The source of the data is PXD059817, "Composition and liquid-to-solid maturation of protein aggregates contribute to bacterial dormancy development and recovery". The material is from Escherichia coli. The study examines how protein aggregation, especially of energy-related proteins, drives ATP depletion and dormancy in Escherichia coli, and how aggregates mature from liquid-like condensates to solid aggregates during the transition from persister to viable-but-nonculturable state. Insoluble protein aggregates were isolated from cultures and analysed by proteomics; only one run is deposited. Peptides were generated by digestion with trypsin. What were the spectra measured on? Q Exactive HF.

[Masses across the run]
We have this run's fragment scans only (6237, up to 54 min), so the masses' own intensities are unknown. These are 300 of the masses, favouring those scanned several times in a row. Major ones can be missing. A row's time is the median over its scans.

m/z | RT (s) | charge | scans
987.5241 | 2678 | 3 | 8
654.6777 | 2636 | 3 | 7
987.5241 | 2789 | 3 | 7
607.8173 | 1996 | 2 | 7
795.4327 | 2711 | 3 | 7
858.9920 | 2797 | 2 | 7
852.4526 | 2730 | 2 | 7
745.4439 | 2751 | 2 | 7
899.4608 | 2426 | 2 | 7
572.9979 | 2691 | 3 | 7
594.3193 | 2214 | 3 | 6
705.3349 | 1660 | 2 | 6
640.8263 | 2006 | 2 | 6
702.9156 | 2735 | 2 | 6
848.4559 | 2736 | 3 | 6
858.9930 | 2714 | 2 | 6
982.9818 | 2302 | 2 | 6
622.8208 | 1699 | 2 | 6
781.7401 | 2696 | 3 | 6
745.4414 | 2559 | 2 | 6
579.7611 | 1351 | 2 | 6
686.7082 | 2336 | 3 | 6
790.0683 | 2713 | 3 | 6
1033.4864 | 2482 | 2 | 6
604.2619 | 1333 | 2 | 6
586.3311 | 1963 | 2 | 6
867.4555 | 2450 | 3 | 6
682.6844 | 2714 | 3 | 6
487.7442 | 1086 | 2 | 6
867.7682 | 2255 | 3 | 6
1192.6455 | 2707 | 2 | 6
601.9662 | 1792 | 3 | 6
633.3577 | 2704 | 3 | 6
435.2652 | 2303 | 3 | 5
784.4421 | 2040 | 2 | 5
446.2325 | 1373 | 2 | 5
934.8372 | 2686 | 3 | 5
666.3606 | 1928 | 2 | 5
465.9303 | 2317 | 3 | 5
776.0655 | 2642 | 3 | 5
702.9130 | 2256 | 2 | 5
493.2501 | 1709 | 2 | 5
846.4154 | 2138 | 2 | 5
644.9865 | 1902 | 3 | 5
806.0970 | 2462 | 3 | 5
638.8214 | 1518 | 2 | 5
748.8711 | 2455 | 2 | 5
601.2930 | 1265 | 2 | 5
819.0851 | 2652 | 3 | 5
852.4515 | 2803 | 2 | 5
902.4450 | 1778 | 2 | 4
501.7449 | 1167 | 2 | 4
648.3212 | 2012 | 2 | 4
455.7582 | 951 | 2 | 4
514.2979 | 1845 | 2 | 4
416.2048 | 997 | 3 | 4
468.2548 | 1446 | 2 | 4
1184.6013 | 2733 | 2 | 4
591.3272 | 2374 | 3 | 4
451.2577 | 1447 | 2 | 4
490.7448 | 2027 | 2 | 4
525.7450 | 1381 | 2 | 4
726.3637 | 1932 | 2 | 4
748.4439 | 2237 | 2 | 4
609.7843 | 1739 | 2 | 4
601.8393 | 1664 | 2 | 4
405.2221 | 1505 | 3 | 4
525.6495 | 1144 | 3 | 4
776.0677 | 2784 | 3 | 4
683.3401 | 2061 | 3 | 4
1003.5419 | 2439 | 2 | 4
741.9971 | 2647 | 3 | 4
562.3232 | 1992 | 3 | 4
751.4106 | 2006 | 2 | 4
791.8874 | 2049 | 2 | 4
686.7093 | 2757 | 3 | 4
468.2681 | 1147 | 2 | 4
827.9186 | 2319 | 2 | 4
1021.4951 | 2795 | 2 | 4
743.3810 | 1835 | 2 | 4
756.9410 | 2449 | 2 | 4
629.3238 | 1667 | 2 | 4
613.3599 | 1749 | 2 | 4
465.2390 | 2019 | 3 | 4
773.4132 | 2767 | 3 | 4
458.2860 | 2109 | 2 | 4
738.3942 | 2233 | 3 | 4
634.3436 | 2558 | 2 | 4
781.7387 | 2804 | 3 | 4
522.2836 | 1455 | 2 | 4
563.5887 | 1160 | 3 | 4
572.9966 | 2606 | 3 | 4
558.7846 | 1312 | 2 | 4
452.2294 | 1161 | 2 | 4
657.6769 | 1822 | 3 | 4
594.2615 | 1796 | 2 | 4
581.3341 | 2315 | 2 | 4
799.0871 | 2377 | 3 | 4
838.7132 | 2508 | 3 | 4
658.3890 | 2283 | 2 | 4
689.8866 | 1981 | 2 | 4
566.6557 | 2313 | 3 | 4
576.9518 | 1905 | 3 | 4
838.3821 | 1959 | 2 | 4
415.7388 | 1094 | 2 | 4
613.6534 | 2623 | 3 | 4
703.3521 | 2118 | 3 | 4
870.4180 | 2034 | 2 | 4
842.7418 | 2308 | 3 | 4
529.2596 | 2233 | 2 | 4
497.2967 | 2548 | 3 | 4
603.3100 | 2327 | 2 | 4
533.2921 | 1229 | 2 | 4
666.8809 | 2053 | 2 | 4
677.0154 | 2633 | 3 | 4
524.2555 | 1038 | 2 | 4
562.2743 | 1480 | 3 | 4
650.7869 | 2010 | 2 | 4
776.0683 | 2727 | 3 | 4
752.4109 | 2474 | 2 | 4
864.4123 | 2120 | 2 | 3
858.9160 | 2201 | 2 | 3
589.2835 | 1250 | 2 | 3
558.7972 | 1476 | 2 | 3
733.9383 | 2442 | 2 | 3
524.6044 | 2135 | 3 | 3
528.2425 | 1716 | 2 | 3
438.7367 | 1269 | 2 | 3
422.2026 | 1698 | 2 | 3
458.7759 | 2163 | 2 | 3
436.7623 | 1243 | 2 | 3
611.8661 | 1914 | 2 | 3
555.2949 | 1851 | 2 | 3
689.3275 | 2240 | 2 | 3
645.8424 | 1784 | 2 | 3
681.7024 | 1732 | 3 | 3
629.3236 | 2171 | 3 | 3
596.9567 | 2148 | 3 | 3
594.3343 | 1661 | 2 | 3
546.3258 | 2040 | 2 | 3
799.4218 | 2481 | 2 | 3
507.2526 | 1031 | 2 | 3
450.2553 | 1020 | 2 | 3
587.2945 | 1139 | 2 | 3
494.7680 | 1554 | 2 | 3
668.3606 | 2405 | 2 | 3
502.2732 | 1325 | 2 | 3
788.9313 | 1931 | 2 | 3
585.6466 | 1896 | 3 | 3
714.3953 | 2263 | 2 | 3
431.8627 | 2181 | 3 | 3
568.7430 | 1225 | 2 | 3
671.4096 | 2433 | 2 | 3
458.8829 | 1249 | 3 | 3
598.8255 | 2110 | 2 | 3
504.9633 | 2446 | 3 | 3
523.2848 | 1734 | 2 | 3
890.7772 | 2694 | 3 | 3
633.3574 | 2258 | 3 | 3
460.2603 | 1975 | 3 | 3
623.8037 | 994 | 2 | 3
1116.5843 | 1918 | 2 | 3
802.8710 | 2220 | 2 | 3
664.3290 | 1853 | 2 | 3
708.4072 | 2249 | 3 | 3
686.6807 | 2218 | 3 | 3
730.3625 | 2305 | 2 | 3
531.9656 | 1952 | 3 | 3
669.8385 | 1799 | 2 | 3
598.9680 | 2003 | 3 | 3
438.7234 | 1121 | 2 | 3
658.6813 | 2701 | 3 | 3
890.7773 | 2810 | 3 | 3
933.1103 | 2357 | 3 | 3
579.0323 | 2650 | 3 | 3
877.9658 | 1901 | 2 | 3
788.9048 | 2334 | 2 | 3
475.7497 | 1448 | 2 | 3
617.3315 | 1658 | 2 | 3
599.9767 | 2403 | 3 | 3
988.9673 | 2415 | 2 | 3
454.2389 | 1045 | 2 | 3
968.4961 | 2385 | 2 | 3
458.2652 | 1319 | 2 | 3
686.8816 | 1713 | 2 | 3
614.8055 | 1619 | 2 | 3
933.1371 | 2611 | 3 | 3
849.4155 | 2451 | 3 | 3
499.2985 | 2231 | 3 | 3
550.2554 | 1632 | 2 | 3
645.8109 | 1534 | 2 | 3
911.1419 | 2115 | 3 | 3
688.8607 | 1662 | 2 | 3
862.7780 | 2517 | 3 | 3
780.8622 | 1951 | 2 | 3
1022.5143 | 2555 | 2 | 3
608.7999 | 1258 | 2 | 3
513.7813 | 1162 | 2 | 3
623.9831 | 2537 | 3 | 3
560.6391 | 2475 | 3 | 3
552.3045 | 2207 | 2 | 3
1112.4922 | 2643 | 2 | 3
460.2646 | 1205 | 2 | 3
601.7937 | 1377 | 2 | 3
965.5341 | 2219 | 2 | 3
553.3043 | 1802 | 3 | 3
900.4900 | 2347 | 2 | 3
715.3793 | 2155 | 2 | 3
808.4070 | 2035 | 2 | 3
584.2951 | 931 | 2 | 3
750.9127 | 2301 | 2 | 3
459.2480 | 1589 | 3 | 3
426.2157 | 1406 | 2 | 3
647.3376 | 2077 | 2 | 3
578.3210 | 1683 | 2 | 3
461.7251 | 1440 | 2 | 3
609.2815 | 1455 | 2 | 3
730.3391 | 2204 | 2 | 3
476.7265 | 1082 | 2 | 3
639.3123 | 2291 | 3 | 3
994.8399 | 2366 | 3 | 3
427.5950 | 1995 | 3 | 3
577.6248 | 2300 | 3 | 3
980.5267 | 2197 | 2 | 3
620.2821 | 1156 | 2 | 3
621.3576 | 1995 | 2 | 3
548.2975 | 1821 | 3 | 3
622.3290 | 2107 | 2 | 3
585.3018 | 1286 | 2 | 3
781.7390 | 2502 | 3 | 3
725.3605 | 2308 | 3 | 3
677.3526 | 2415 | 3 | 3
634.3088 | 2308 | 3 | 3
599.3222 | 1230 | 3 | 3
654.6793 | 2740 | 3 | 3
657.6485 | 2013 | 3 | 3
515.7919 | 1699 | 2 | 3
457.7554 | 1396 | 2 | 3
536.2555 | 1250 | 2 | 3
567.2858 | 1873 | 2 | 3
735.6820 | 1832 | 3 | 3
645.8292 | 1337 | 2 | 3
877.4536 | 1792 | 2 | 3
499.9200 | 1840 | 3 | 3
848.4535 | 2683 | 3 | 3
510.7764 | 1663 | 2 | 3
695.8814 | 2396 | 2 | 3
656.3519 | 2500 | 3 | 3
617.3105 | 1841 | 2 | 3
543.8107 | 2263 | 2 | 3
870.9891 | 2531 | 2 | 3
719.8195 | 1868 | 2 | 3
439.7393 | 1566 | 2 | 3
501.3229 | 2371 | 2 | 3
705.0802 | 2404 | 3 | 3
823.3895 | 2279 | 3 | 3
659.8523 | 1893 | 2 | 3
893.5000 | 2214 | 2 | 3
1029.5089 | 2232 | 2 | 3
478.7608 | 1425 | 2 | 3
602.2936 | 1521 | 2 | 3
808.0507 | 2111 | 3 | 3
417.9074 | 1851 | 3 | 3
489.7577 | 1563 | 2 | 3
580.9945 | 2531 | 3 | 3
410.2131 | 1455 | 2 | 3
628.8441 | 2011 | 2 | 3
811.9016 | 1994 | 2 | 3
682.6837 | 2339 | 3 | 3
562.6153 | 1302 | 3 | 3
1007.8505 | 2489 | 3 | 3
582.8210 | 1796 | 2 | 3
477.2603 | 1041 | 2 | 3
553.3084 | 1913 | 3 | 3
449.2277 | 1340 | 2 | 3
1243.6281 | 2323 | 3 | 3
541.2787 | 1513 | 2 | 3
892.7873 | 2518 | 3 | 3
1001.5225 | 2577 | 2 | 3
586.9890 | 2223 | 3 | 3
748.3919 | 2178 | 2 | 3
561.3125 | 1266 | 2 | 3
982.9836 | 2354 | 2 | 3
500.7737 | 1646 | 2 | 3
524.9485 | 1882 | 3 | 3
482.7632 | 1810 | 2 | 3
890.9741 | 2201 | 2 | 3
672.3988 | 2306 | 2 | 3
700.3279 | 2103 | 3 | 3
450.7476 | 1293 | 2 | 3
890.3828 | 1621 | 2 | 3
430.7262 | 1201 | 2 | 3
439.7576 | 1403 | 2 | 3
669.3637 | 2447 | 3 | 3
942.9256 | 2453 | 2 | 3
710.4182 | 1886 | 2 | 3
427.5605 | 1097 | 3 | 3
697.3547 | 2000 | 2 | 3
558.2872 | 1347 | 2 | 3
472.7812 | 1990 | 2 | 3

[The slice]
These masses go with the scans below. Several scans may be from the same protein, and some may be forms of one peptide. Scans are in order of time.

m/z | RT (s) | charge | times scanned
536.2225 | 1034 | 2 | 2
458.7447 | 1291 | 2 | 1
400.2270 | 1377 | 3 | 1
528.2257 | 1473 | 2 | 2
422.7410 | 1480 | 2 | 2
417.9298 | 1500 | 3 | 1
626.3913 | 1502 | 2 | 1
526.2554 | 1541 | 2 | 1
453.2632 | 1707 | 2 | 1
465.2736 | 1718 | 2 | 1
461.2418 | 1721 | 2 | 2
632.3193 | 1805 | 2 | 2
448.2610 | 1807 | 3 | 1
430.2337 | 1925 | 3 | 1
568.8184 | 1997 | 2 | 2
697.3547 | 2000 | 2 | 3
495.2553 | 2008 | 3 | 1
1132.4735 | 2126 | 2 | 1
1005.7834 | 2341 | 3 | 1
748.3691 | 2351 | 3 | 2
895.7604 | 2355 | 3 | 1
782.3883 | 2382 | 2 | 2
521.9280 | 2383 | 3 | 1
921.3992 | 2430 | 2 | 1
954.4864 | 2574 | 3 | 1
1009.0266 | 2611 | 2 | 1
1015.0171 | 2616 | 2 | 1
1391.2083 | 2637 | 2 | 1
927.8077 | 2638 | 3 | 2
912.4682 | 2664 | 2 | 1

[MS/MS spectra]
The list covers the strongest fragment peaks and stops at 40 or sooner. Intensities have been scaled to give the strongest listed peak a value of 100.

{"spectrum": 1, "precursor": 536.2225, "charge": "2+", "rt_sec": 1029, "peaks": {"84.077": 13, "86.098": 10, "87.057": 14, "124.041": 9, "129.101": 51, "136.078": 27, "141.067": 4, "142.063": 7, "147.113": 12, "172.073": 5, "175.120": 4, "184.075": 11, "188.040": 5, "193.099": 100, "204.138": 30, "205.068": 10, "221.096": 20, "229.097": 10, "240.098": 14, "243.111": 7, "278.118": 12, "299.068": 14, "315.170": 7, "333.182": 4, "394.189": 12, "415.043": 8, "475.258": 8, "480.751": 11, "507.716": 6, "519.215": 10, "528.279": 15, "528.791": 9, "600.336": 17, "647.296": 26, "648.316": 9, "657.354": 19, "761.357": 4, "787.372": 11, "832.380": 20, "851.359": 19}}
Best hit: GYGM[+15.9949]GDAAEGK [0.99]
Source protein: Pyruvate dehydrogenase E1 component (aceE, P0AFG9)
Peak assignments: a2+ (193.10); y2+ (204.14); imm. Y (136.08); y7+ (647.30); b2+ (221.10); y9+ (851.36); b3+ (278.12); y1+ (147.11); y9-CH4SO+ (787.37); internal-GM[+15.9949] (205.07); y5+ (475.26); y3-H2O+ (315.17); y10++ (507.72); y3+ (333.18)

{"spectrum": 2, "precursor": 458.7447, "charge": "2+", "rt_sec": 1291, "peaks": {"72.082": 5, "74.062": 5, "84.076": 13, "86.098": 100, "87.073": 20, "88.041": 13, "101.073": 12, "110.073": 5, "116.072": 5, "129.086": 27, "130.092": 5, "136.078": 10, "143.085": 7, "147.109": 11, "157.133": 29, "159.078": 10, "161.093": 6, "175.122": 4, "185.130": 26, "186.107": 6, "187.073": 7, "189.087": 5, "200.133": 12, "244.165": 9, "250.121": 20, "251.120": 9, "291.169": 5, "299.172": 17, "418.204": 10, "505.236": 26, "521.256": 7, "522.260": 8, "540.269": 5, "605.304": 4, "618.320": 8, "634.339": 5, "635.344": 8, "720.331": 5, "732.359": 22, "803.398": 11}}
Best hit: IANLSGGER [0.99]
Source protein: Energy-dependent translational throttle protein EttA (ettA, P0A9W4)
Peak assignments: imm. L/I (86.10); a2+ (157.13); b2+ (185.13); y5+ (505.24); y7+ (732.36); b3+ (299.17); y8+ (803.40); internal-GE-CO (159.08); y4+ (418.20); y6+ (618.32); internal-GE (187.07); y1+ (175.12)

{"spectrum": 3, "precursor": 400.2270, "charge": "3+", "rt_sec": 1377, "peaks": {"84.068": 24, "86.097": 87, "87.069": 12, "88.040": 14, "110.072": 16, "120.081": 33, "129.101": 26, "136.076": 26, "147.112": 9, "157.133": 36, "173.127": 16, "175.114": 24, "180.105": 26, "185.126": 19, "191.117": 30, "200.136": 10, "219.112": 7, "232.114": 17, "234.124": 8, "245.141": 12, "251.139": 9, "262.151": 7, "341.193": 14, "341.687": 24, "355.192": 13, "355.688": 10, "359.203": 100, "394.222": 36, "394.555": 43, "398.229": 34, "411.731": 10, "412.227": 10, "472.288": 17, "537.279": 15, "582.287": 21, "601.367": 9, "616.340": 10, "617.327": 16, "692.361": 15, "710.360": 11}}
Best hit: QKLHGYLPSR [0.90]
Source protein: Pyruvate dehydrogenase E1 component (aceE, P0AFG9)
Peak assignments: y3+ (359.20); imm. L/I (86.10); p-NH3+++ (394.56); p-H2O+++ (394.22); b2-H2O++ (120.08); imm. Y (136.08); y3++ (180.11); y4+ (472.29); imm. H (110.07); y3-H2O+ (341.19); b6-H2O++ (355.19); b6-NH3+ (710.36); b7-H2O++ (411.73); b7-NH3++ (412.23); y2+ (262.15)

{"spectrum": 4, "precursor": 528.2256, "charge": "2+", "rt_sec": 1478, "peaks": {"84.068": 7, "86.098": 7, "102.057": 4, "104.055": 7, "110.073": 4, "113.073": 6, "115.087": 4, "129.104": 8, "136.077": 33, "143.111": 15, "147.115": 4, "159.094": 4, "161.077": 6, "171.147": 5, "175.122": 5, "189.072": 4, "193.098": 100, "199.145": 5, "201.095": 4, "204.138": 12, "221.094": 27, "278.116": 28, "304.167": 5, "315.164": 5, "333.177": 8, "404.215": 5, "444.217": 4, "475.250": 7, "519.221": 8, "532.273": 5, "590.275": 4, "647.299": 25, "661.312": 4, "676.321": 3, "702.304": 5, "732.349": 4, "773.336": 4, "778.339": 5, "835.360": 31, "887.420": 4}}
Relative to scan 1, the neutral mass is about 15.99 Da lighter. Shared peaks include that scan's b2+, b3+, y1+, y2+, y3+, y5+ and y7+. Shifted by that mass: scan 1's y9+ to 835.36.
Best hit: GYGMGDAAEGK [0.99]
Source protein: Pyruvate dehydrogenase E1 component (aceE, P0AFG9)
Peak assignments: a2+ (193.10); imm. Y (136.08); y9+ (835.36); b3+ (278.12); b2+ (221.09); y7+ (647.30); y2+ (204.14); p-H2O++ (519.22); y3+ (333.18); imm. M (104.06); y5+ (475.25); y8+ (778.34); y4+ (404.22); y3-H2O+ (315.16); y1+ (147.12); y6+ (590.28)

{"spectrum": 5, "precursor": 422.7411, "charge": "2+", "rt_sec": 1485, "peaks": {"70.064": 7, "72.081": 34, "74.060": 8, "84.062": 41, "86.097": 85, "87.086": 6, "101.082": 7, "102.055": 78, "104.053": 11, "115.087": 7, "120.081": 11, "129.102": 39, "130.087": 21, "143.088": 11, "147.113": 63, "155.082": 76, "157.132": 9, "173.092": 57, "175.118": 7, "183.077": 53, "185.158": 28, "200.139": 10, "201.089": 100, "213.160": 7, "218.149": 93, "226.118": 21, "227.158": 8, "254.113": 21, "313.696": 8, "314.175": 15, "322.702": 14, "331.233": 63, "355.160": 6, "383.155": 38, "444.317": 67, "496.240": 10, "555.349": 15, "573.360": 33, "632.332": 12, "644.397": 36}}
Best hit: EAAEILAK [0.99]
Source protein: Pyruvate dehydrogenase E1 component (aceE, P0AFG9)
Peak assignments: b2+ (201.09); y2+ (218.15); imm. L/I (86.10); a1+ (102.06); y4+ (444.32); y1+ (147.11); y3+ (331.23); a2+ (173.09); b2-H2O+ (183.08); y1-H2O+ (129.10); b4-H2O+ (383.16); y6+ (644.40); y5+ (573.36); b3-H2O+ (254.11); y1-NH3+ (130.09); y5-H2O+ (555.35); y6++ (322.70); b5-H2O+ (496.24); y2-H2O+ (200.14); y6-H2O++ (313.70)

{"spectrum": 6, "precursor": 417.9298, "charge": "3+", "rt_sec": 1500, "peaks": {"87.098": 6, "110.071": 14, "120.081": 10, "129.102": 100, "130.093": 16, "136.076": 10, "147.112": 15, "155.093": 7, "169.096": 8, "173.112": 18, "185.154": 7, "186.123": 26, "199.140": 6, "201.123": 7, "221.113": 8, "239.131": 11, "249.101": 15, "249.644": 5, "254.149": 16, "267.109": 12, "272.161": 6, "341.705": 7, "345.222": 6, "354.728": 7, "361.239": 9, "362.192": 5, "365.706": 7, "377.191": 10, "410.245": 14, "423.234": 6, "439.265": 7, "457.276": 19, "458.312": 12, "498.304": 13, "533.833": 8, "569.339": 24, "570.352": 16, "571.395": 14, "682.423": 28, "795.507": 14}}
Best hit: GKATVILAHTIK [0.99]
Source protein: Pyruvate dehydrogenase E1 component (aceE, P0AFG9)
Peak assignments: y1-H2O+ (129.10); y6+ (682.42); b2+ (186.12); y5+ (569.34); b5+ (457.28); internal-ATV-H2O (254.15); y1+ (147.11); imm. H (110.07); y7+ (795.51); y4+ (498.30); b3-H2O++ (120.08); y10++ (533.83); b2-NH3+ (169.10); b5-H2O+ (439.27); internal-LAHT (423.23); internal-ATV (272.16)

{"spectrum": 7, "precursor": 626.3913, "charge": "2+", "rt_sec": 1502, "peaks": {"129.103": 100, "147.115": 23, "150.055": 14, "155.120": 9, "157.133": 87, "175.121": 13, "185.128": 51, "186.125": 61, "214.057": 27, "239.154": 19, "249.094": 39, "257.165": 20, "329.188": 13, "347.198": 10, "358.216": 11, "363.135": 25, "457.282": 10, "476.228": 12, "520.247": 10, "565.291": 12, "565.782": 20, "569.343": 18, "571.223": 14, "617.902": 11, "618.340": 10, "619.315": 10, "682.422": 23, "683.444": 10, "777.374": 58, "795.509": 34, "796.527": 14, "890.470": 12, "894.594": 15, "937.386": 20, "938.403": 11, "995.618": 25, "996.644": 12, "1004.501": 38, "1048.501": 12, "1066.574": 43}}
The same neutral mass as scan 6, in a different charge state and at about the same time. Recurring here: scan 6's b2+, b5+, y1+, y5+, y6+ and y7+.
Best hit: GKATVILAHTIK [0.99]
Source protein: Pyruvate dehydrogenase E1 component (aceE, P0AFG9)
Peak assignments: y1-H2O+ (129.10); b2+ (186.13); y7+ (795.51); y9+ (995.62); y6+ (682.42); y1+ (147.12); b3+ (257.17); b3-H2O+ (239.15); y5+ (569.34); y8+ (894.59); b4+ (358.22); b7+ (683.44); b5+ (457.28)

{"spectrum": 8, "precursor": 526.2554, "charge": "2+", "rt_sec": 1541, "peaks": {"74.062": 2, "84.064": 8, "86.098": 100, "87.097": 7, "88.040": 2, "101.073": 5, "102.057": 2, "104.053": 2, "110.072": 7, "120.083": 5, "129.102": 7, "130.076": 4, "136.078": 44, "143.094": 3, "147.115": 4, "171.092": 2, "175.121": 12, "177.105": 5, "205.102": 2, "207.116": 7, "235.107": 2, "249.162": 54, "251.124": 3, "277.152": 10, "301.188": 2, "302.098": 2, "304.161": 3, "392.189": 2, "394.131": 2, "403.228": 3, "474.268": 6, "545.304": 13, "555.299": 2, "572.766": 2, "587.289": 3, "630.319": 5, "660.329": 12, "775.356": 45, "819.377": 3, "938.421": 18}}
Best hit: IYDDAAVER [0.99]
Source protein: LPS-assembly protein LptD (lptD, Q8XA13)
Peak assignments: imm. L/I (86.10); a2+ (249.16); y7+ (775.36); imm. Y (136.08); y8+ (938.42); y5+ (545.30); y6+ (660.33); y1+ (175.12); b2+ (277.15); y4+ (474.27); y3+ (403.23); y2+ (304.16); imm. D (88.04); internal-DDA (302.10)

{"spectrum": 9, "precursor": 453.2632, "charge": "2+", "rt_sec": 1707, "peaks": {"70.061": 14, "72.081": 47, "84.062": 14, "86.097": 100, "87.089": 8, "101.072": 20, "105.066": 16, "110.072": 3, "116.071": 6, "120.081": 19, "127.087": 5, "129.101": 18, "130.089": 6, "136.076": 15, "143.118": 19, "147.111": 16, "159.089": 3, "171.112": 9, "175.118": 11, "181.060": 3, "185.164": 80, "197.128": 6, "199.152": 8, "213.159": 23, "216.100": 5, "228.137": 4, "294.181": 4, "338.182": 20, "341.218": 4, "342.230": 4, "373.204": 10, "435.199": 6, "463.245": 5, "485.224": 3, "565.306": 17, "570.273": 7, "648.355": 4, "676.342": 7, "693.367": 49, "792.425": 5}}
Best hit: LVQLNYR [0.99]
Source protein: LPS-assembly protein LptD (lptD, Q8XA13)
Peak assignments: imm. L/I (86.10); a2+ (185.16); y5+ (693.37); imm. V (72.08); b2+ (213.16); imm. Q (101.07); y2+ (338.18); y4+ (565.31); imm. Y (136.08); y1+ (175.12); y5-NH3+ (676.34); y3-NH3+ (435.20); b3+ (341.22)

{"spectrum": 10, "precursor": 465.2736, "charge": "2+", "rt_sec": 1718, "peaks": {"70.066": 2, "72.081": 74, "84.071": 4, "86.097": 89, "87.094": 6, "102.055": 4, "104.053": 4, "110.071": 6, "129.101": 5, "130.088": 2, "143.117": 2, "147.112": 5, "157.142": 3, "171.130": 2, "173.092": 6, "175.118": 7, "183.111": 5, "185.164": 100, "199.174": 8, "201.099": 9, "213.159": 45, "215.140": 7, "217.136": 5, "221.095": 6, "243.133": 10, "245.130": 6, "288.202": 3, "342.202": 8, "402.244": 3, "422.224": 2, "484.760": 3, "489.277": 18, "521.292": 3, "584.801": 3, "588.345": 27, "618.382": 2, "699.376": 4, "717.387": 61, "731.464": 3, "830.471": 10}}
Best hit: VLEVSNLR [0.99]
Source protein: Energy-dependent translational throttle protein EttA (ettA, P0A9W4)
Peak assignments: a2+ (185.16); imm. L/I (86.10); imm. V (72.08); y6+ (717.39); b2+ (213.16); y5+ (588.35); y4+ (489.28); y7+ (830.47); internal-LE (243.13); b3+ (342.20); y1+ (175.12); internal-LE-CO (215.14); y6-H2O+ (699.38); imm. E (102.06); y3+ (402.24); y2+ (288.20)

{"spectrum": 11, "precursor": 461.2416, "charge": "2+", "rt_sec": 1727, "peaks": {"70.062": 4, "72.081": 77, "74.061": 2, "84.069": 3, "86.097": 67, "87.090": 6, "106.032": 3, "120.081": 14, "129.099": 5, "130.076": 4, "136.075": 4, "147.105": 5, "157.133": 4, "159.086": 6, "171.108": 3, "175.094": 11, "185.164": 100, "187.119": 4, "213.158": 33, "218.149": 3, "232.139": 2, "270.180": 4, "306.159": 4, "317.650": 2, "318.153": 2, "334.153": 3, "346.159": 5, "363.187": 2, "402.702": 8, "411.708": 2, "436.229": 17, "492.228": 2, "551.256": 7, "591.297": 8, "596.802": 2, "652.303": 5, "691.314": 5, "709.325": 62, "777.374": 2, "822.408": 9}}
Best hit: VLGTDGFGR [0.99]
Source protein: Pyruvate dehydrogenase E1 component (aceE, P0AFG9)
Peak assignments: a2+ (185.16); imm. V (72.08); imm. L/I (86.10); y7+ (709.33); b2+ (213.16); y4+ (436.23); imm. F (120.08); y8+ (822.41); y8-H2O++ (402.70); y5+ (551.26); y7-H2O++ (346.16); y7-H2O+ (691.31); y6+ (652.30); b3+ (270.18); y6-H2O++ (317.65); y2+ (232.14); y8++ (411.71)

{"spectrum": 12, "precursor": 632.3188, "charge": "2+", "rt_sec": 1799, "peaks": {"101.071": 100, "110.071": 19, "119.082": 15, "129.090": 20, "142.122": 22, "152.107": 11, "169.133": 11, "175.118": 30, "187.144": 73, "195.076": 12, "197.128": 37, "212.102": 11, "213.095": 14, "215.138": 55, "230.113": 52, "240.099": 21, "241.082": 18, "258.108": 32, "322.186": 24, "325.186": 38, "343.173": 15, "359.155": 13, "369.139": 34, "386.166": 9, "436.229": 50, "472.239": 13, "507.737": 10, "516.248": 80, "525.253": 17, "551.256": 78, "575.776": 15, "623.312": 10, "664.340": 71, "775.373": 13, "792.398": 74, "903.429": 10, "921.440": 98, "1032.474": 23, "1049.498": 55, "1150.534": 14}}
Best hit: LTQEQLDNFR [0.99]
Source protein: Pyruvate dehydrogenase E1 component (aceE, P0AFG9)
Peak assignments: imm. Q (101.07); y7+ (921.44); y8-H2O++ (516.25); y4+ (551.26); y6+ (792.40); a2+ (187.14); y5+ (664.34); y8+ (1049.50); b2+ (215.14); internal-TQ (230.11); y3+ (436.23); b3-H2O+ (325.19); b2-H2O+ (197.13); internal-QE (258.11); y1+ (175.12); y2+ (322.19); y8-NH3+ (1032.47); internal-QE-H2O (240.10); y8++ (525.25); y9++ (575.78); b4+ (472.24); internal-TQE (359.16); y6-NH3+ (775.37); internal-TQ-H2O (212.10); p-H2O++ (623.31); y7-H2O+ (903.43); internal-QEQ (386.17)

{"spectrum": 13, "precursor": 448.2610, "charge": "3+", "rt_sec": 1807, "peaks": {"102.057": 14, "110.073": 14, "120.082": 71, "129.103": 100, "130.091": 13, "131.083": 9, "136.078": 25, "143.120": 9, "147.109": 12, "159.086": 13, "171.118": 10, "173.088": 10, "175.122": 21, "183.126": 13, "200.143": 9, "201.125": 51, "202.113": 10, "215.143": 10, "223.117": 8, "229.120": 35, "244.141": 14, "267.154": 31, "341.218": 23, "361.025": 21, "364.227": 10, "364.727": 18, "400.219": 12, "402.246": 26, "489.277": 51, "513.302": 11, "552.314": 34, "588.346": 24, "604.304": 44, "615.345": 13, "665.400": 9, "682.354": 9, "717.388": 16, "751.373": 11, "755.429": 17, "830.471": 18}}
Against scan 10, this peptide measures about 413.23 Da heavier. Recurring here: that scan's y1+, y3+, y4+, y5+, y6+ and y7+. Moved by the same mass: scan 10's b3+ to 755.43 (b7+ here).
Best hit: LGDKVLEVSNLR [0.99]
Source protein: Energy-dependent translational throttle protein EttA (ettA, P0A9W4)
Peak assignments: y4+ (489.28); y3+ (402.25); y5+ (588.35); y1+ (175.12); y7+ (830.47); b7+ (755.43); y6+ (717.39); y11++ (615.35); internal-GDKV (400.22); b5+ (513.30); a2+ (143.12)

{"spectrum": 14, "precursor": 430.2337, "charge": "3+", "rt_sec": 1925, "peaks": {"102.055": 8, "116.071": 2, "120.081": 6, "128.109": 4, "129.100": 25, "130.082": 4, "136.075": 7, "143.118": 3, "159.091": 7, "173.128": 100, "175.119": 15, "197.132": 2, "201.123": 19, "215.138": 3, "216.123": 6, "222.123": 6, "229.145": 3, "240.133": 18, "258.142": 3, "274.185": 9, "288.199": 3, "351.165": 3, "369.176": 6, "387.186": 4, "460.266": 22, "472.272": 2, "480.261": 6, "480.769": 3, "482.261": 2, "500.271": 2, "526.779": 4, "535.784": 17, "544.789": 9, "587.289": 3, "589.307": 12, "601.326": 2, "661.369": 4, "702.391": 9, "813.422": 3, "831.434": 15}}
Best hit: SIEKELEWVR [0.99]
Source protein: Energy-dependent translational throttle protein EttA (ettA, P0A9W4)
Peak assignments: a2+ (173.13); y3+ (460.27); b2+ (201.12); internal-EK-H2O (240.13); y8-H2O++ (535.78); y1+ (175.12); y6+ (831.43); y4+ (589.31); y5+ (702.39); y8++ (544.79); y2+ (274.19); imm. E (102.06); imm. W (159.09); y3-NH3++ (222.12); internal-EKE-H2O (369.18); internal-EKE (387.19); internal-EK (258.14); y6-H2O+ (813.42); y9++ (601.33); internal-IEKE (500.27)

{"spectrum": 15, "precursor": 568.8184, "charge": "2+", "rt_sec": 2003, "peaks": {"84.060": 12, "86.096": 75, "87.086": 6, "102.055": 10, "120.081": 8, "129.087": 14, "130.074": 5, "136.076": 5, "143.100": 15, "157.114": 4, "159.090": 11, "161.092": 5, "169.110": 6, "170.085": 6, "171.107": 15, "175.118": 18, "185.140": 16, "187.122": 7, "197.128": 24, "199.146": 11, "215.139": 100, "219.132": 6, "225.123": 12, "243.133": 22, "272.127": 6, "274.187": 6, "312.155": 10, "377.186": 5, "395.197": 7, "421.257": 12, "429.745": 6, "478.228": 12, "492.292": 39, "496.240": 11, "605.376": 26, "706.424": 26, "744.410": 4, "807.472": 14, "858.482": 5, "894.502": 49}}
Best hit: EISTTIAFVR [0.99]
Source protein: Pyruvate dehydrogenase E1 component (aceE, P0AFG9)
Peak assignments: a2+ (215.14); imm. L/I (86.10); y8+ (894.50); y4+ (492.29); y5+ (605.38); y6+ (706.42); b2+ (243.13); y1+ (175.12); y7+ (807.47); b2-H2O+ (225.12); y3+ (421.26); b3-H2O+ (312.16); a1+ (102.06); imm. F (120.08); y2+ (274.19)

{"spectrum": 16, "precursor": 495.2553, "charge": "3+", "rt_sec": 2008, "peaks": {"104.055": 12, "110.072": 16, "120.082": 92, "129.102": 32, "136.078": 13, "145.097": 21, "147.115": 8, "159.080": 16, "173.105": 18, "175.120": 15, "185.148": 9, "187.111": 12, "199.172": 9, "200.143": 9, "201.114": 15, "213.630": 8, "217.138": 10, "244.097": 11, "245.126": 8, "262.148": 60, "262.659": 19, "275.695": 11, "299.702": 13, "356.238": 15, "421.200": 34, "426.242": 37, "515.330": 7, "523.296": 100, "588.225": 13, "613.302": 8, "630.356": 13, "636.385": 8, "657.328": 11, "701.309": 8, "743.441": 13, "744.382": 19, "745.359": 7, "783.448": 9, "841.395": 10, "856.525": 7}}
Best hit: NETNELFIPPGPR [0.99]
Source protein: Energy-dependent translational throttle protein EttA (ettA, P0A9W4)
Peak assignments: y5+ (523.30); imm. F (120.08); y4+ (426.24); y1+ (175.12); b5+ (588.23); b2+ (244.10); y7+ (783.45); b6+ (701.31); y4++ (213.63); y6+ (636.39)

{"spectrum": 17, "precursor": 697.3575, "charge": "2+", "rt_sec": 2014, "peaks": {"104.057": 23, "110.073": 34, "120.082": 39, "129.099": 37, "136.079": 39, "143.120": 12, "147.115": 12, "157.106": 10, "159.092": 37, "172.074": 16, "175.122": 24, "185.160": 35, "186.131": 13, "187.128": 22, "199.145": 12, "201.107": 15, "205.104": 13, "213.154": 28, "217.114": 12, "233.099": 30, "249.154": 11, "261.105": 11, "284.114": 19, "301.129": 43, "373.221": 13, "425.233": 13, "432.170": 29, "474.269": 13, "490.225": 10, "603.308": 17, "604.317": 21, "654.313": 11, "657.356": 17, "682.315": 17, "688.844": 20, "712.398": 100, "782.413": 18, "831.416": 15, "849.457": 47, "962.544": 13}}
Best hit: WNMLHPLETPR [0.99]
Source protein: Pyruvate dehydrogenase E1 component (aceE, P0AFG9)
Peak assignments: y6+ (712.40); y7+ (849.46); b2+ (301.13); imm. W (159.09); imm. H (110.07); b3+ (432.17); y1+ (175.12); y10++ (604.32); p-NH3++ (688.84); b5+ (682.32); y8+ (962.54); y3+ (373.22); y7++ (425.23)

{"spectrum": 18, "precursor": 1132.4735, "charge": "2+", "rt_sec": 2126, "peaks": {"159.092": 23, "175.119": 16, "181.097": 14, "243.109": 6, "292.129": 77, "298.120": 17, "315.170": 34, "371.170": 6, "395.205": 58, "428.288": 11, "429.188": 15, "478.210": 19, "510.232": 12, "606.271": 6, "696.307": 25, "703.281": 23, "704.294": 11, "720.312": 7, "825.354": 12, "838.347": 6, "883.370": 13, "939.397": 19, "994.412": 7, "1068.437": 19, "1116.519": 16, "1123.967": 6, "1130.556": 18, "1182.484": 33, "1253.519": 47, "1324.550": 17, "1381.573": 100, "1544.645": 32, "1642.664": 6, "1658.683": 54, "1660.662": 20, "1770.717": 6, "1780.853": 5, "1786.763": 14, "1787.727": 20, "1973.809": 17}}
Best hit: YQWQNYGAANENEWDGYR [0.99]
Source protein: Nucleoside-specific channel-forming protein Tsx (tsx, P0A928)
Peak assignments: y12+ (1381.57); b2+ (292.13); y3+ (395.21); y14+ (1658.68); y10+ (1253.52); y9+ (1182.48); y13+ (1544.65); y5+ (696.31); b5-NH3+ (703.28); imm. W (159.09); y7+ (939.40); b3+ (478.21); y8+ (1068.44); y11+ (1324.55); y1+ (175.12); internal-WQN (429.19); b6+ (883.37); y6+ (825.35); y4+ (510.23); b8-NH3+ (994.41); b5+ (720.31); b4+ (606.27); p-NH3++ (1123.97); internal-QN (243.11)

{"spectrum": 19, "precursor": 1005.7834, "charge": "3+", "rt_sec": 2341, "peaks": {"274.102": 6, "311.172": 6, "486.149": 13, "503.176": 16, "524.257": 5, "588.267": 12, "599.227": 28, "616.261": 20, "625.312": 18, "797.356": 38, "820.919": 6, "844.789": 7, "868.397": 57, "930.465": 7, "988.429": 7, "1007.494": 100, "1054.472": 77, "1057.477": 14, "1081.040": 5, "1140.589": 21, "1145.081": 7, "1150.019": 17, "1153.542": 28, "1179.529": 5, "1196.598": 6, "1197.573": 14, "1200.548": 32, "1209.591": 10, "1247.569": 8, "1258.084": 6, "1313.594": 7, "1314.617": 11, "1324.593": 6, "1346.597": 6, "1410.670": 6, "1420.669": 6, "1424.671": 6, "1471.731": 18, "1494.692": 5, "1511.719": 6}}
Best hit: TGDDNITWENDDKTGSLVWAGDTYWR [0.90]
Source protein: LPS-assembly protein LptD (lptD, Q8XA13)
Peak assignments: y8+ (1054.47); y7+ (868.40); y6+ (797.36); y20++ (1200.55); y9+ (1153.54); b6-NH3+ (599.23); b6+ (616.26); y4+ (625.31); y19++ (1150.02); b5+ (503.18); b5-NH3+ (486.15); y12+ (1410.67); y13+ (1511.72); b3+ (274.10); y13-NH3+ (1494.69); y3+ (524.26)

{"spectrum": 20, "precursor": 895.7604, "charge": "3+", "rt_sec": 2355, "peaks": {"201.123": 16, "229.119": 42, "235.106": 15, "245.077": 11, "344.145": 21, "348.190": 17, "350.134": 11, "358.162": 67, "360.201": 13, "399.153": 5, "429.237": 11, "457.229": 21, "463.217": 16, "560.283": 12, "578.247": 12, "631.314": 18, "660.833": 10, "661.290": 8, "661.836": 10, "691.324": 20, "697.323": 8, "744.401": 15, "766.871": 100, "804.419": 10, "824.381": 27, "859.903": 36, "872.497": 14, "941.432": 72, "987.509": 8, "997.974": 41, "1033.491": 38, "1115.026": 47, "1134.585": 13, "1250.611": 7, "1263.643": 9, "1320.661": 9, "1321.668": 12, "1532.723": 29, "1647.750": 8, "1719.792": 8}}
Best hit: LDEVYALYADPDADFDKLAAEQGR [0.99]
Source protein: Energy-dependent translational throttle protein EttA (ettA, P0A9W4)
Peak assignments: y14++ (766.87); y17++ (941.43); b3+ (358.16); y20++ (1115.03); b2+ (229.12); y18++ (997.97); y19++ (1033.49); y16++ (859.90); y14+ (1532.72); y15++ (824.38); b4+ (457.23); internal-DEV (344.15); b6+ (691.32); y6+ (631.31); internal-YAL (348.19); a2+ (201.12); internal-EVYA (463.22); y7+ (744.40); internal-YA (235.11); y8+ (872.50); y10+ (1134.59); y3+ (360.20); y12+ isotope (1321.67); y5+ (560.28); a4+ (429.24); internal-DE (245.08); internal-YAD (350.13); b7+ (804.42); y12++ (660.83); y12+ (1320.66); y15+ (1647.75); y9+ (987.51); b11+ (1250.61); internal-ADPD (399.15)

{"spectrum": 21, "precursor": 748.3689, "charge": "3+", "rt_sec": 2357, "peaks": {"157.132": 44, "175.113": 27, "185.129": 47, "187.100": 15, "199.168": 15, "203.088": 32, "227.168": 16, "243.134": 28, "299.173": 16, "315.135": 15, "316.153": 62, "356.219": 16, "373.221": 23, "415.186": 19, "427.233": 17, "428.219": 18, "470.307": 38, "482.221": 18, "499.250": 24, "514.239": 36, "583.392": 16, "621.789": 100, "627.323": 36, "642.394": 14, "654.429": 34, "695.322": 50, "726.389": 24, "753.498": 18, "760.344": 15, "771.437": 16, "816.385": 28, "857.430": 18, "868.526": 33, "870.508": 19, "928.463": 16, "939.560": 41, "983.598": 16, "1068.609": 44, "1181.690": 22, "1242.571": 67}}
Best hit: ALENALLEFPGC[+57.0215]AMVISHDR [0.99]
Source protein: Energy-dependent translational throttle protein EttA (ettA, P0A9W4)
Peak assignments: y11++ (621.79); y11+ (1242.57); y12++ (695.32); b2+ (185.13); a2+ (157.13); y5+ (627.32); y4+ (514.24); internal-LE (243.13); y14++ (816.39); y6+ (726.39); b5+ (499.25); b5-NH3+ (482.22); b4+ (428.22); y7+ (857.43); y8+ (928.46); internal-LLE (356.22); internal-NAL (299.17)

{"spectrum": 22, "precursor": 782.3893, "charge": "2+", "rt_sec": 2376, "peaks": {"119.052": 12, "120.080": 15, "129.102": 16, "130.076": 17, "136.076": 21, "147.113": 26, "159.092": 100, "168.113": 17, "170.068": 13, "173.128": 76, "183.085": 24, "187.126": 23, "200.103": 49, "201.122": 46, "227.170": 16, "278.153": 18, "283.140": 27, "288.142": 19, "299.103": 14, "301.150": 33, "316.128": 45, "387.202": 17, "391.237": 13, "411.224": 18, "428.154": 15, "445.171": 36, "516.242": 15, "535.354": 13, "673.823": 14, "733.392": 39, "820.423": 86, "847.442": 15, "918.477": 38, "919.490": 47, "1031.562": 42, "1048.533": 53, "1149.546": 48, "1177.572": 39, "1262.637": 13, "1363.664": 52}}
Best hit: TVWEEVSGGLDIMK [0.99]
Source protein: Energy-dependent translational throttle protein EttA (ettA, P0A9W4)
Peak assignments: imm. W (159.09); y8+ (820.42); a2+ (173.13); y10+ (1048.53); y12+ (1363.66); y9+ (919.49); b2+ (201.12); internal-WE (316.13); y7+ (733.39); y11+ (1177.57); internal-WEE (445.17); internal-VSGG (301.15); y1+ (147.11); y2+ (278.15); b3+ (387.20); y1-H2O+ (129.10); b4+ (516.24); y12-NH3++ (673.82); y3+ (391.24)

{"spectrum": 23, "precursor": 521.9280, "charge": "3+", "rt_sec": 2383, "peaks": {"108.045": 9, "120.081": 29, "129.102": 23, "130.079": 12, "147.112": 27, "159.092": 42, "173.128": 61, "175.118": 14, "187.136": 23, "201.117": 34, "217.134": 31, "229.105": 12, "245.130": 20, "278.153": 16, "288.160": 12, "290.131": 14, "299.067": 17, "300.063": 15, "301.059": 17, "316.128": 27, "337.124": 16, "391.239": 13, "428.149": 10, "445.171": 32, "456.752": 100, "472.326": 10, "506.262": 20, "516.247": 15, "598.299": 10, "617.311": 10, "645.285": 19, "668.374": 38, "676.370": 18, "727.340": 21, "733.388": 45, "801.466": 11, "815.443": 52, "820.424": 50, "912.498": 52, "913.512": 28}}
The same neutral mass as scan 22, at another charge and at about the same time. Shared peaks include that scan's b4+, y1+, y2+, y3+, y7+ and y8+.
Best hit: TVWEEVSGGLDIMK [0.99]
Source protein: Energy-dependent translational throttle protein EttA (ettA, P0A9W4)
Peak assignments: a2+ (173.13); y8+ (820.42); y7+ (733.39); imm. W (159.09); internal-WEE (445.17); y1+ (147.11); y1-H2O+ (129.10); y4+ (506.26); b5+ (645.29); y6+ (676.37); y2+ (278.15); b4+ (516.25); y3+ (391.24)

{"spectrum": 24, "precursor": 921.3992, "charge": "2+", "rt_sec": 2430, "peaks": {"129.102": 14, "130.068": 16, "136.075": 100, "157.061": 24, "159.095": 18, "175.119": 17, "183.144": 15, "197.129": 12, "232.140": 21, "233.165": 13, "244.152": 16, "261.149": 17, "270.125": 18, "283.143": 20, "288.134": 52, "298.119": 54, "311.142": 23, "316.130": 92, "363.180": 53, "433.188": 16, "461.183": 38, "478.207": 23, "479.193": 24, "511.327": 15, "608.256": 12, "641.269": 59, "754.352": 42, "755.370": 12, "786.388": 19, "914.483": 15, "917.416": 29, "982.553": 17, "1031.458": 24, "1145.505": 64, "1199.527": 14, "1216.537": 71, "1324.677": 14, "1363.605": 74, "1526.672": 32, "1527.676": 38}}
Best hit: EWYFANNYIYDMGR [0.99]
Source protein: Nucleoside-specific channel-forming protein Tsx (tsx, P0A928)
Peak assignments: imm. Y (136.08); b2+ (316.13); y11+ (1363.61); y10+ (1216.54); y9+ (1145.51); y5+ (641.27); b2-H2O+ (298.12); y3+ (363.18); a2+ (288.13); y6+ (754.35); b3-H2O+ (461.18); y12+ isotope (1527.68); y12+ (1526.67); y7+ (917.42); y8+ (1031.46); b3+ (479.19); y4+ (478.21); y2+ (232.14); y1+ (175.12)

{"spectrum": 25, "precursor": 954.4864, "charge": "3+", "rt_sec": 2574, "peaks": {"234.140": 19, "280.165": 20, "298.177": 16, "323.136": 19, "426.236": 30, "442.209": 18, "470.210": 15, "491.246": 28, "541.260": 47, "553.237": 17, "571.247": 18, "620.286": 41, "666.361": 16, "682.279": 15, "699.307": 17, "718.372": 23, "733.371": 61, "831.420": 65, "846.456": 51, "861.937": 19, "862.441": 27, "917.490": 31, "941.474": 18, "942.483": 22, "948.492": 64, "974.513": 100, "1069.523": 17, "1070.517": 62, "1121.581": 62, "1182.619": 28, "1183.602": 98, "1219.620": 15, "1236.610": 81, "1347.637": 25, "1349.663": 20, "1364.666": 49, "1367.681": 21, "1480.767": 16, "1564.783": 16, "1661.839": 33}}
Best hit: QPNFTEKLELPSLQDFGALLEEQSK [0.99]
Source protein: Pyruvate dehydrogenase E1 component (aceE, P0AFG9)
Peak assignments: y9+ (974.51); b10-NH3+ (1183.60); y11+ (1236.61); y15++ (831.42); p-H2O+++ (948.49); b9-NH3+ (1070.52); y10+ (1121.58); y6+ (733.37); y7+ (846.46); y12+ (1364.67); internal-PSLQD (541.26); y5+ (620.29); y15+ (1661.84); y8+ (917.49); internal-PSLQ (426.24); y4+ (491.25); b10-H2O+ (1182.62); b15-H2O++ isotope (862.44); y12-NH3+ (1347.64); b12-NH3+ (1367.68); b24-NH3++ (1349.66); internal-LPS-H2O (280.17); b3-NH3+ (323.14); b15-H2O++ (861.94); b8-NH3+ (941.47); b5-NH3+ (571.25); b9-H2O+ (1069.52); b6-H2O+ (699.31); y14+ (1564.78); internal-LPS (298.18); b13-NH3+ (1480.77)

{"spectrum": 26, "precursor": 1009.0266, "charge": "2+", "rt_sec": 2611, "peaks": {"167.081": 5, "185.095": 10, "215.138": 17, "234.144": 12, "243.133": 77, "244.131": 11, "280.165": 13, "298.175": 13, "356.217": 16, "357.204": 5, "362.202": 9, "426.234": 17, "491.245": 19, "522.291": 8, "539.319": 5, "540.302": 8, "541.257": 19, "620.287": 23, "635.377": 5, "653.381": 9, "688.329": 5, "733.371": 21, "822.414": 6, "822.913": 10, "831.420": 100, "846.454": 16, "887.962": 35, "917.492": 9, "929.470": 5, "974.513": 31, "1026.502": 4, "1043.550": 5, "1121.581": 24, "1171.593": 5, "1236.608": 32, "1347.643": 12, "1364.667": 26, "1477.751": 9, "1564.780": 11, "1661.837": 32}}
Against scan 25, the neutral mass is about 844.40 Da lighter. Recurring here: that scan's y8+, y9+, y10+, y11+, y12+, y14+, y15+ and y15++.
Best hit: LELPSLQDFGALLEEQSK [0.99]
Source protein: Pyruvate dehydrogenase E1 component (aceE, P0AFG9)
Peak assignments: y15++ (831.42); b2+ (243.13); y16++ (887.96); y15+ (1661.84); y11+ (1236.61); y9+ (974.51); y12+ (1364.67); y10+ (1121.58); y5+ (620.29); y6+ (733.37); internal-PSLQD (541.26); y4+ (491.25); internal-PSLQ (426.23); a2+ (215.14); b3+ (356.22); y7+ (846.45); internal-LPS-H2O (280.17); internal-LPS (298.18); y12-NH3+ (1347.64); y2+ (234.14); y14+ (1564.78); y15-NH3++ (822.91); y13+ (1477.75); y3+ (362.20); y8+ (917.49); b6+ (653.38); b5+ (540.30); b5-H2O+ (522.29); y15-H2O++ (822.41); internal-PSLQDF (688.33); b11+ (1171.59); b6-H2O+ (635.38); b9-NH3+ (1026.50)

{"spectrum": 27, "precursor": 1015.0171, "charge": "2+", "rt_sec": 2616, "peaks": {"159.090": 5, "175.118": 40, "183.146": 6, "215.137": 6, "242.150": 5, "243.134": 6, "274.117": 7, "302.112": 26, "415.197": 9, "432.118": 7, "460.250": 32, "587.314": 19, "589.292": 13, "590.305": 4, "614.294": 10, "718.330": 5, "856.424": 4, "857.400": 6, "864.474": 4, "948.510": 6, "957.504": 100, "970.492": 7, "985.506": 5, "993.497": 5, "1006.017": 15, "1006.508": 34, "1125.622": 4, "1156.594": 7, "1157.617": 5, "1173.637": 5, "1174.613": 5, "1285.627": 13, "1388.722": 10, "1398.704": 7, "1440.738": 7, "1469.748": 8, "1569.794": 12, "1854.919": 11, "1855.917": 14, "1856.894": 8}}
Best hit: DWLQAIESVIREEGVER [0.99]
Source protein: Pyruvate dehydrogenase E1 component (aceE, P0AFG9)
Peak assignments: y16++ (957.50); y1+ (175.12); p-NH3++ (1006.51); y4+ (460.25); b2+ (302.11); y10++ (587.31); p-H2O++ (1006.02); b16+ isotope (1855.92); y11-NH3+ (1285.63); y5+ (589.29); b13+ (1569.79); b16+ (1854.92); b5+ (614.29); b3+ (415.20); y13-NH3+ (1469.75); y12-NH3+ (1398.70); b12+ (1440.74); y10-NH3+ (1156.59); y8-NH3+ (970.49); a2+ (274.12); internal-IE (243.13); internal-IE-CO (215.14); y7-NH3+ (857.40); y16-H2O++ (948.51); imm. W (159.09); y6+ (718.33); internal-LQ (242.15); y10+ (1173.64); b7+ (856.42); y15++ (864.47)

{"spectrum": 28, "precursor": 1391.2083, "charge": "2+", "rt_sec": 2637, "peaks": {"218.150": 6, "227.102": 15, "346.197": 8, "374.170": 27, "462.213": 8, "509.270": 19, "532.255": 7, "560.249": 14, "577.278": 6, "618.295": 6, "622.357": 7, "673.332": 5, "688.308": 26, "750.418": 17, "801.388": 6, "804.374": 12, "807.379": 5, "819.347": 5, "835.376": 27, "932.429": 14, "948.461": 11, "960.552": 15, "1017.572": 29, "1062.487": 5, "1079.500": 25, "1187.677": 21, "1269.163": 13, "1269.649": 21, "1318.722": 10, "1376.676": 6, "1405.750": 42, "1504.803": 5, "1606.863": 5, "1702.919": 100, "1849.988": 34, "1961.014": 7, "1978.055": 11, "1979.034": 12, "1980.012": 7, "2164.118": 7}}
Best hit: LMPEFWQFPTVSMGLGPIGAIYQAK [0.99]
Source protein: Pyruvate dehydrogenase E1 component (aceE, P0AFG9)
Peak assignments: y17+ (1702.92); y14+ (1405.75); y18+ (1849.99); y10+ (1017.57); internal-PEFWQF (835.38); internal-PEF (374.17); internal-PEFWQ (688.31); b8+ (1079.50); y12+ (1187.68); y4+ (509.27); y7+ (750.42); internal-PE (227.10); y9+ (960.55); b7+ (932.43); internal-PEFW (560.25); y23++ (1269.16); b6+ (804.37); y19+ (1978.06); y13+ (1318.72); internal-FWQ (462.21); y19-NH3+ (1961.01); y5+ (622.36); y20+ (2164.12); b11+ (1376.68); b5+ (618.30); y2+ (218.15); y15+ (1504.80); b8-NH3+ (1062.49)

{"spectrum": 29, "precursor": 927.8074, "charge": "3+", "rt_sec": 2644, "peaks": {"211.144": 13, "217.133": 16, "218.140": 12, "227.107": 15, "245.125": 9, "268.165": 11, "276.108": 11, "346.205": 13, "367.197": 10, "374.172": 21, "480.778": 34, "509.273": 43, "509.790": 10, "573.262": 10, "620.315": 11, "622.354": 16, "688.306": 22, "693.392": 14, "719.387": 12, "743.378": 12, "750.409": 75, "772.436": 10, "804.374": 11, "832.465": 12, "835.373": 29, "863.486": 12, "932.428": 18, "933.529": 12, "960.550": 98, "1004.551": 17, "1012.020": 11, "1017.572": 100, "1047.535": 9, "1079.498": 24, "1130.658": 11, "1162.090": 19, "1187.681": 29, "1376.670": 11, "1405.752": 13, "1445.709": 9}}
The same neutral mass as scan 28, in a different charge state and at about the same time. Recurring here: that scan's b11+, y4+, y5+, y7+, y9+, y10+, y12+ and y14+.
Best hit: LMPEFWQFPTVSMGLGPIGAIYQAK [0.98]
Source protein: Pyruvate dehydrogenase E1 component (aceE, P0AFG9)
Peak assignments: y10+ (1017.57); y9+ (960.55); y7+ (750.41); y4+ (509.27); y9++ (480.78); internal-PEFWQF (835.37); y12+ (1187.68); b8+ (1079.50); internal-PEFWQ (688.31); internal-PEF (374.17); b7+ (932.43); a2+ (217.13); y5+ (622.35); y6+ (693.39); y3+ (346.21); internal-PI (211.14); y14+ (1405.75); y8+ (863.49); b6+ (804.37); internal-LGP (268.17); b11+ (1376.67); y11+ (1130.66); y7-NH3++ (367.20); b12-H2O+ (1445.71)

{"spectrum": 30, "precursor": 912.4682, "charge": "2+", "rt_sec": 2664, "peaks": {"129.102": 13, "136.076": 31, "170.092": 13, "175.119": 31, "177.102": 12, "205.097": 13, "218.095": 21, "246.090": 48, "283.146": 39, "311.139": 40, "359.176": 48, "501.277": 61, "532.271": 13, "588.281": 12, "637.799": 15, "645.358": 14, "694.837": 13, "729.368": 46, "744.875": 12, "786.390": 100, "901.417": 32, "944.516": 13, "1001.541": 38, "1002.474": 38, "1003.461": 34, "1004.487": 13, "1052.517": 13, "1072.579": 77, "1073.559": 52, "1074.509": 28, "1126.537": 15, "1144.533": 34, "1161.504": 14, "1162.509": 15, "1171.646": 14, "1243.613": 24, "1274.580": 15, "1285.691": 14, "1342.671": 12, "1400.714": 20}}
Best hit: YFLDNVAGWILELDR [0.99]
Source protein: Energy-dependent translational throttle protein EttA (ettA, P0A9W4)
Peak assignments: y9+ (1072.58); y8++ (501.28); b2+ (311.14); a2+ (283.15); y8+ (1001.54); imm. Y (136.08); y1+ (175.12); y12+ (1400.71); y11+ (1285.69); y10+ (1171.65); y5+ (645.36); y7+ (944.52); y4+ (532.27)

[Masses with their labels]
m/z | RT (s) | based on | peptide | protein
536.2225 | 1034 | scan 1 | GYGM[+15.9949]GDAAEGK | aceE
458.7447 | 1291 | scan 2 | IANLSGGER | ettA
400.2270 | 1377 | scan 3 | QKLHGYLPSR | aceE
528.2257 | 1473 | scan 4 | GYGMGDAAEGK | aceE
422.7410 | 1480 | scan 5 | EAAEILAK | aceE
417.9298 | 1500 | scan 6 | GKATVILAHTIK | aceE
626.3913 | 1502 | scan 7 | GKATVILAHTIK | aceE
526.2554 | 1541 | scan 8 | IYDDAAVER | lptD
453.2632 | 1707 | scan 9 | LVQLNYR | lptD
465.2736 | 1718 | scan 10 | VLEVSNLR | ettA
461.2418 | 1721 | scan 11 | VLGTDGFGR | aceE
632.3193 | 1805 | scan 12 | LTQEQLDNFR | aceE
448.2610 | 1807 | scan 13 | LGDKVLEVSNLR | ettA
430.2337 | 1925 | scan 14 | SIEKELEWVR | ettA
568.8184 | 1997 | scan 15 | EISTTIAFVR | aceE
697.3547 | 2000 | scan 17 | WNMLHPLETPR | aceE
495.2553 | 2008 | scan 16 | NETNELFIPPGPR | ettA
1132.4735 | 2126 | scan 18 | YQWQNYGAANENEWDGYR | tsx
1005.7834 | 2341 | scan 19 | TGDDNITWENDDKTGSLVWAGDTYWR | lptD
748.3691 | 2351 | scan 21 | ALENALLEFPGC[+57.0215]AMVISHDR | ettA
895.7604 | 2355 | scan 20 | LDEVYALYADPDADFDKLAAEQGR | ettA
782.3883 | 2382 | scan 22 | TVWEEVSGGLDIMK | ettA
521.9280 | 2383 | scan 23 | TVWEEVSGGLDIMK | ettA
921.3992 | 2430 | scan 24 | EWYFANNYIYDMGR | tsx
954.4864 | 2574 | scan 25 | QPNFTEKLELPSLQDFGALLEEQSK | aceE
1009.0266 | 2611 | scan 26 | LELPSLQDFGALLEEQSK | aceE
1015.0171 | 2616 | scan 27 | DWLQAIESVIREEGVER | aceE
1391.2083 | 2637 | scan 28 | LMPEFWQFPTVSMGLGPIGAIYQAK | aceE
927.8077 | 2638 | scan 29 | LMPEFWQFPTVSMGLGPIGAIYQAK | aceE
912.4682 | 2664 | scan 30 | YFLDNVAGWILELDR | ettA

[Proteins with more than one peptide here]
- Scans 1, 3, 4, 5, 6, 7, 11, 12, 15, 17, 25, 26, 27, 28 and 29: 12 peptides of Pyruvate dehydrogenase E1 component (aceE, P0AFG9). These scans cover residues 16-32, 158-167, 183-207, 382-404, 457-501, 741-748, 775-785 and 823-831 of its 887 residues.
- Scans 2, 10, 13, 14, 16, 20, 21, 22, 23 and 30: 9 peptides of Energy-dependent translational throttle protein EttA (ettA, P0A9W4). These scans cover residues 104-127, 160-168, 220-234, 268-277, 306-330, 403-416 and 482-501 of its 555 residues.
- Scans 8, 9 and 19: 3 peptides of LPS-assembly protein LptD (lptD, Q8XA13). These scans cover residues 566-574, 590-615 and 651-657 of its 784 residues.
- Scans 18 and 24: 2 peptides of Nucleoside-specific channel-forming protein Tsx (tsx, P0A928). These scans cover residues 123-136 and 169-186 of its 294 residues.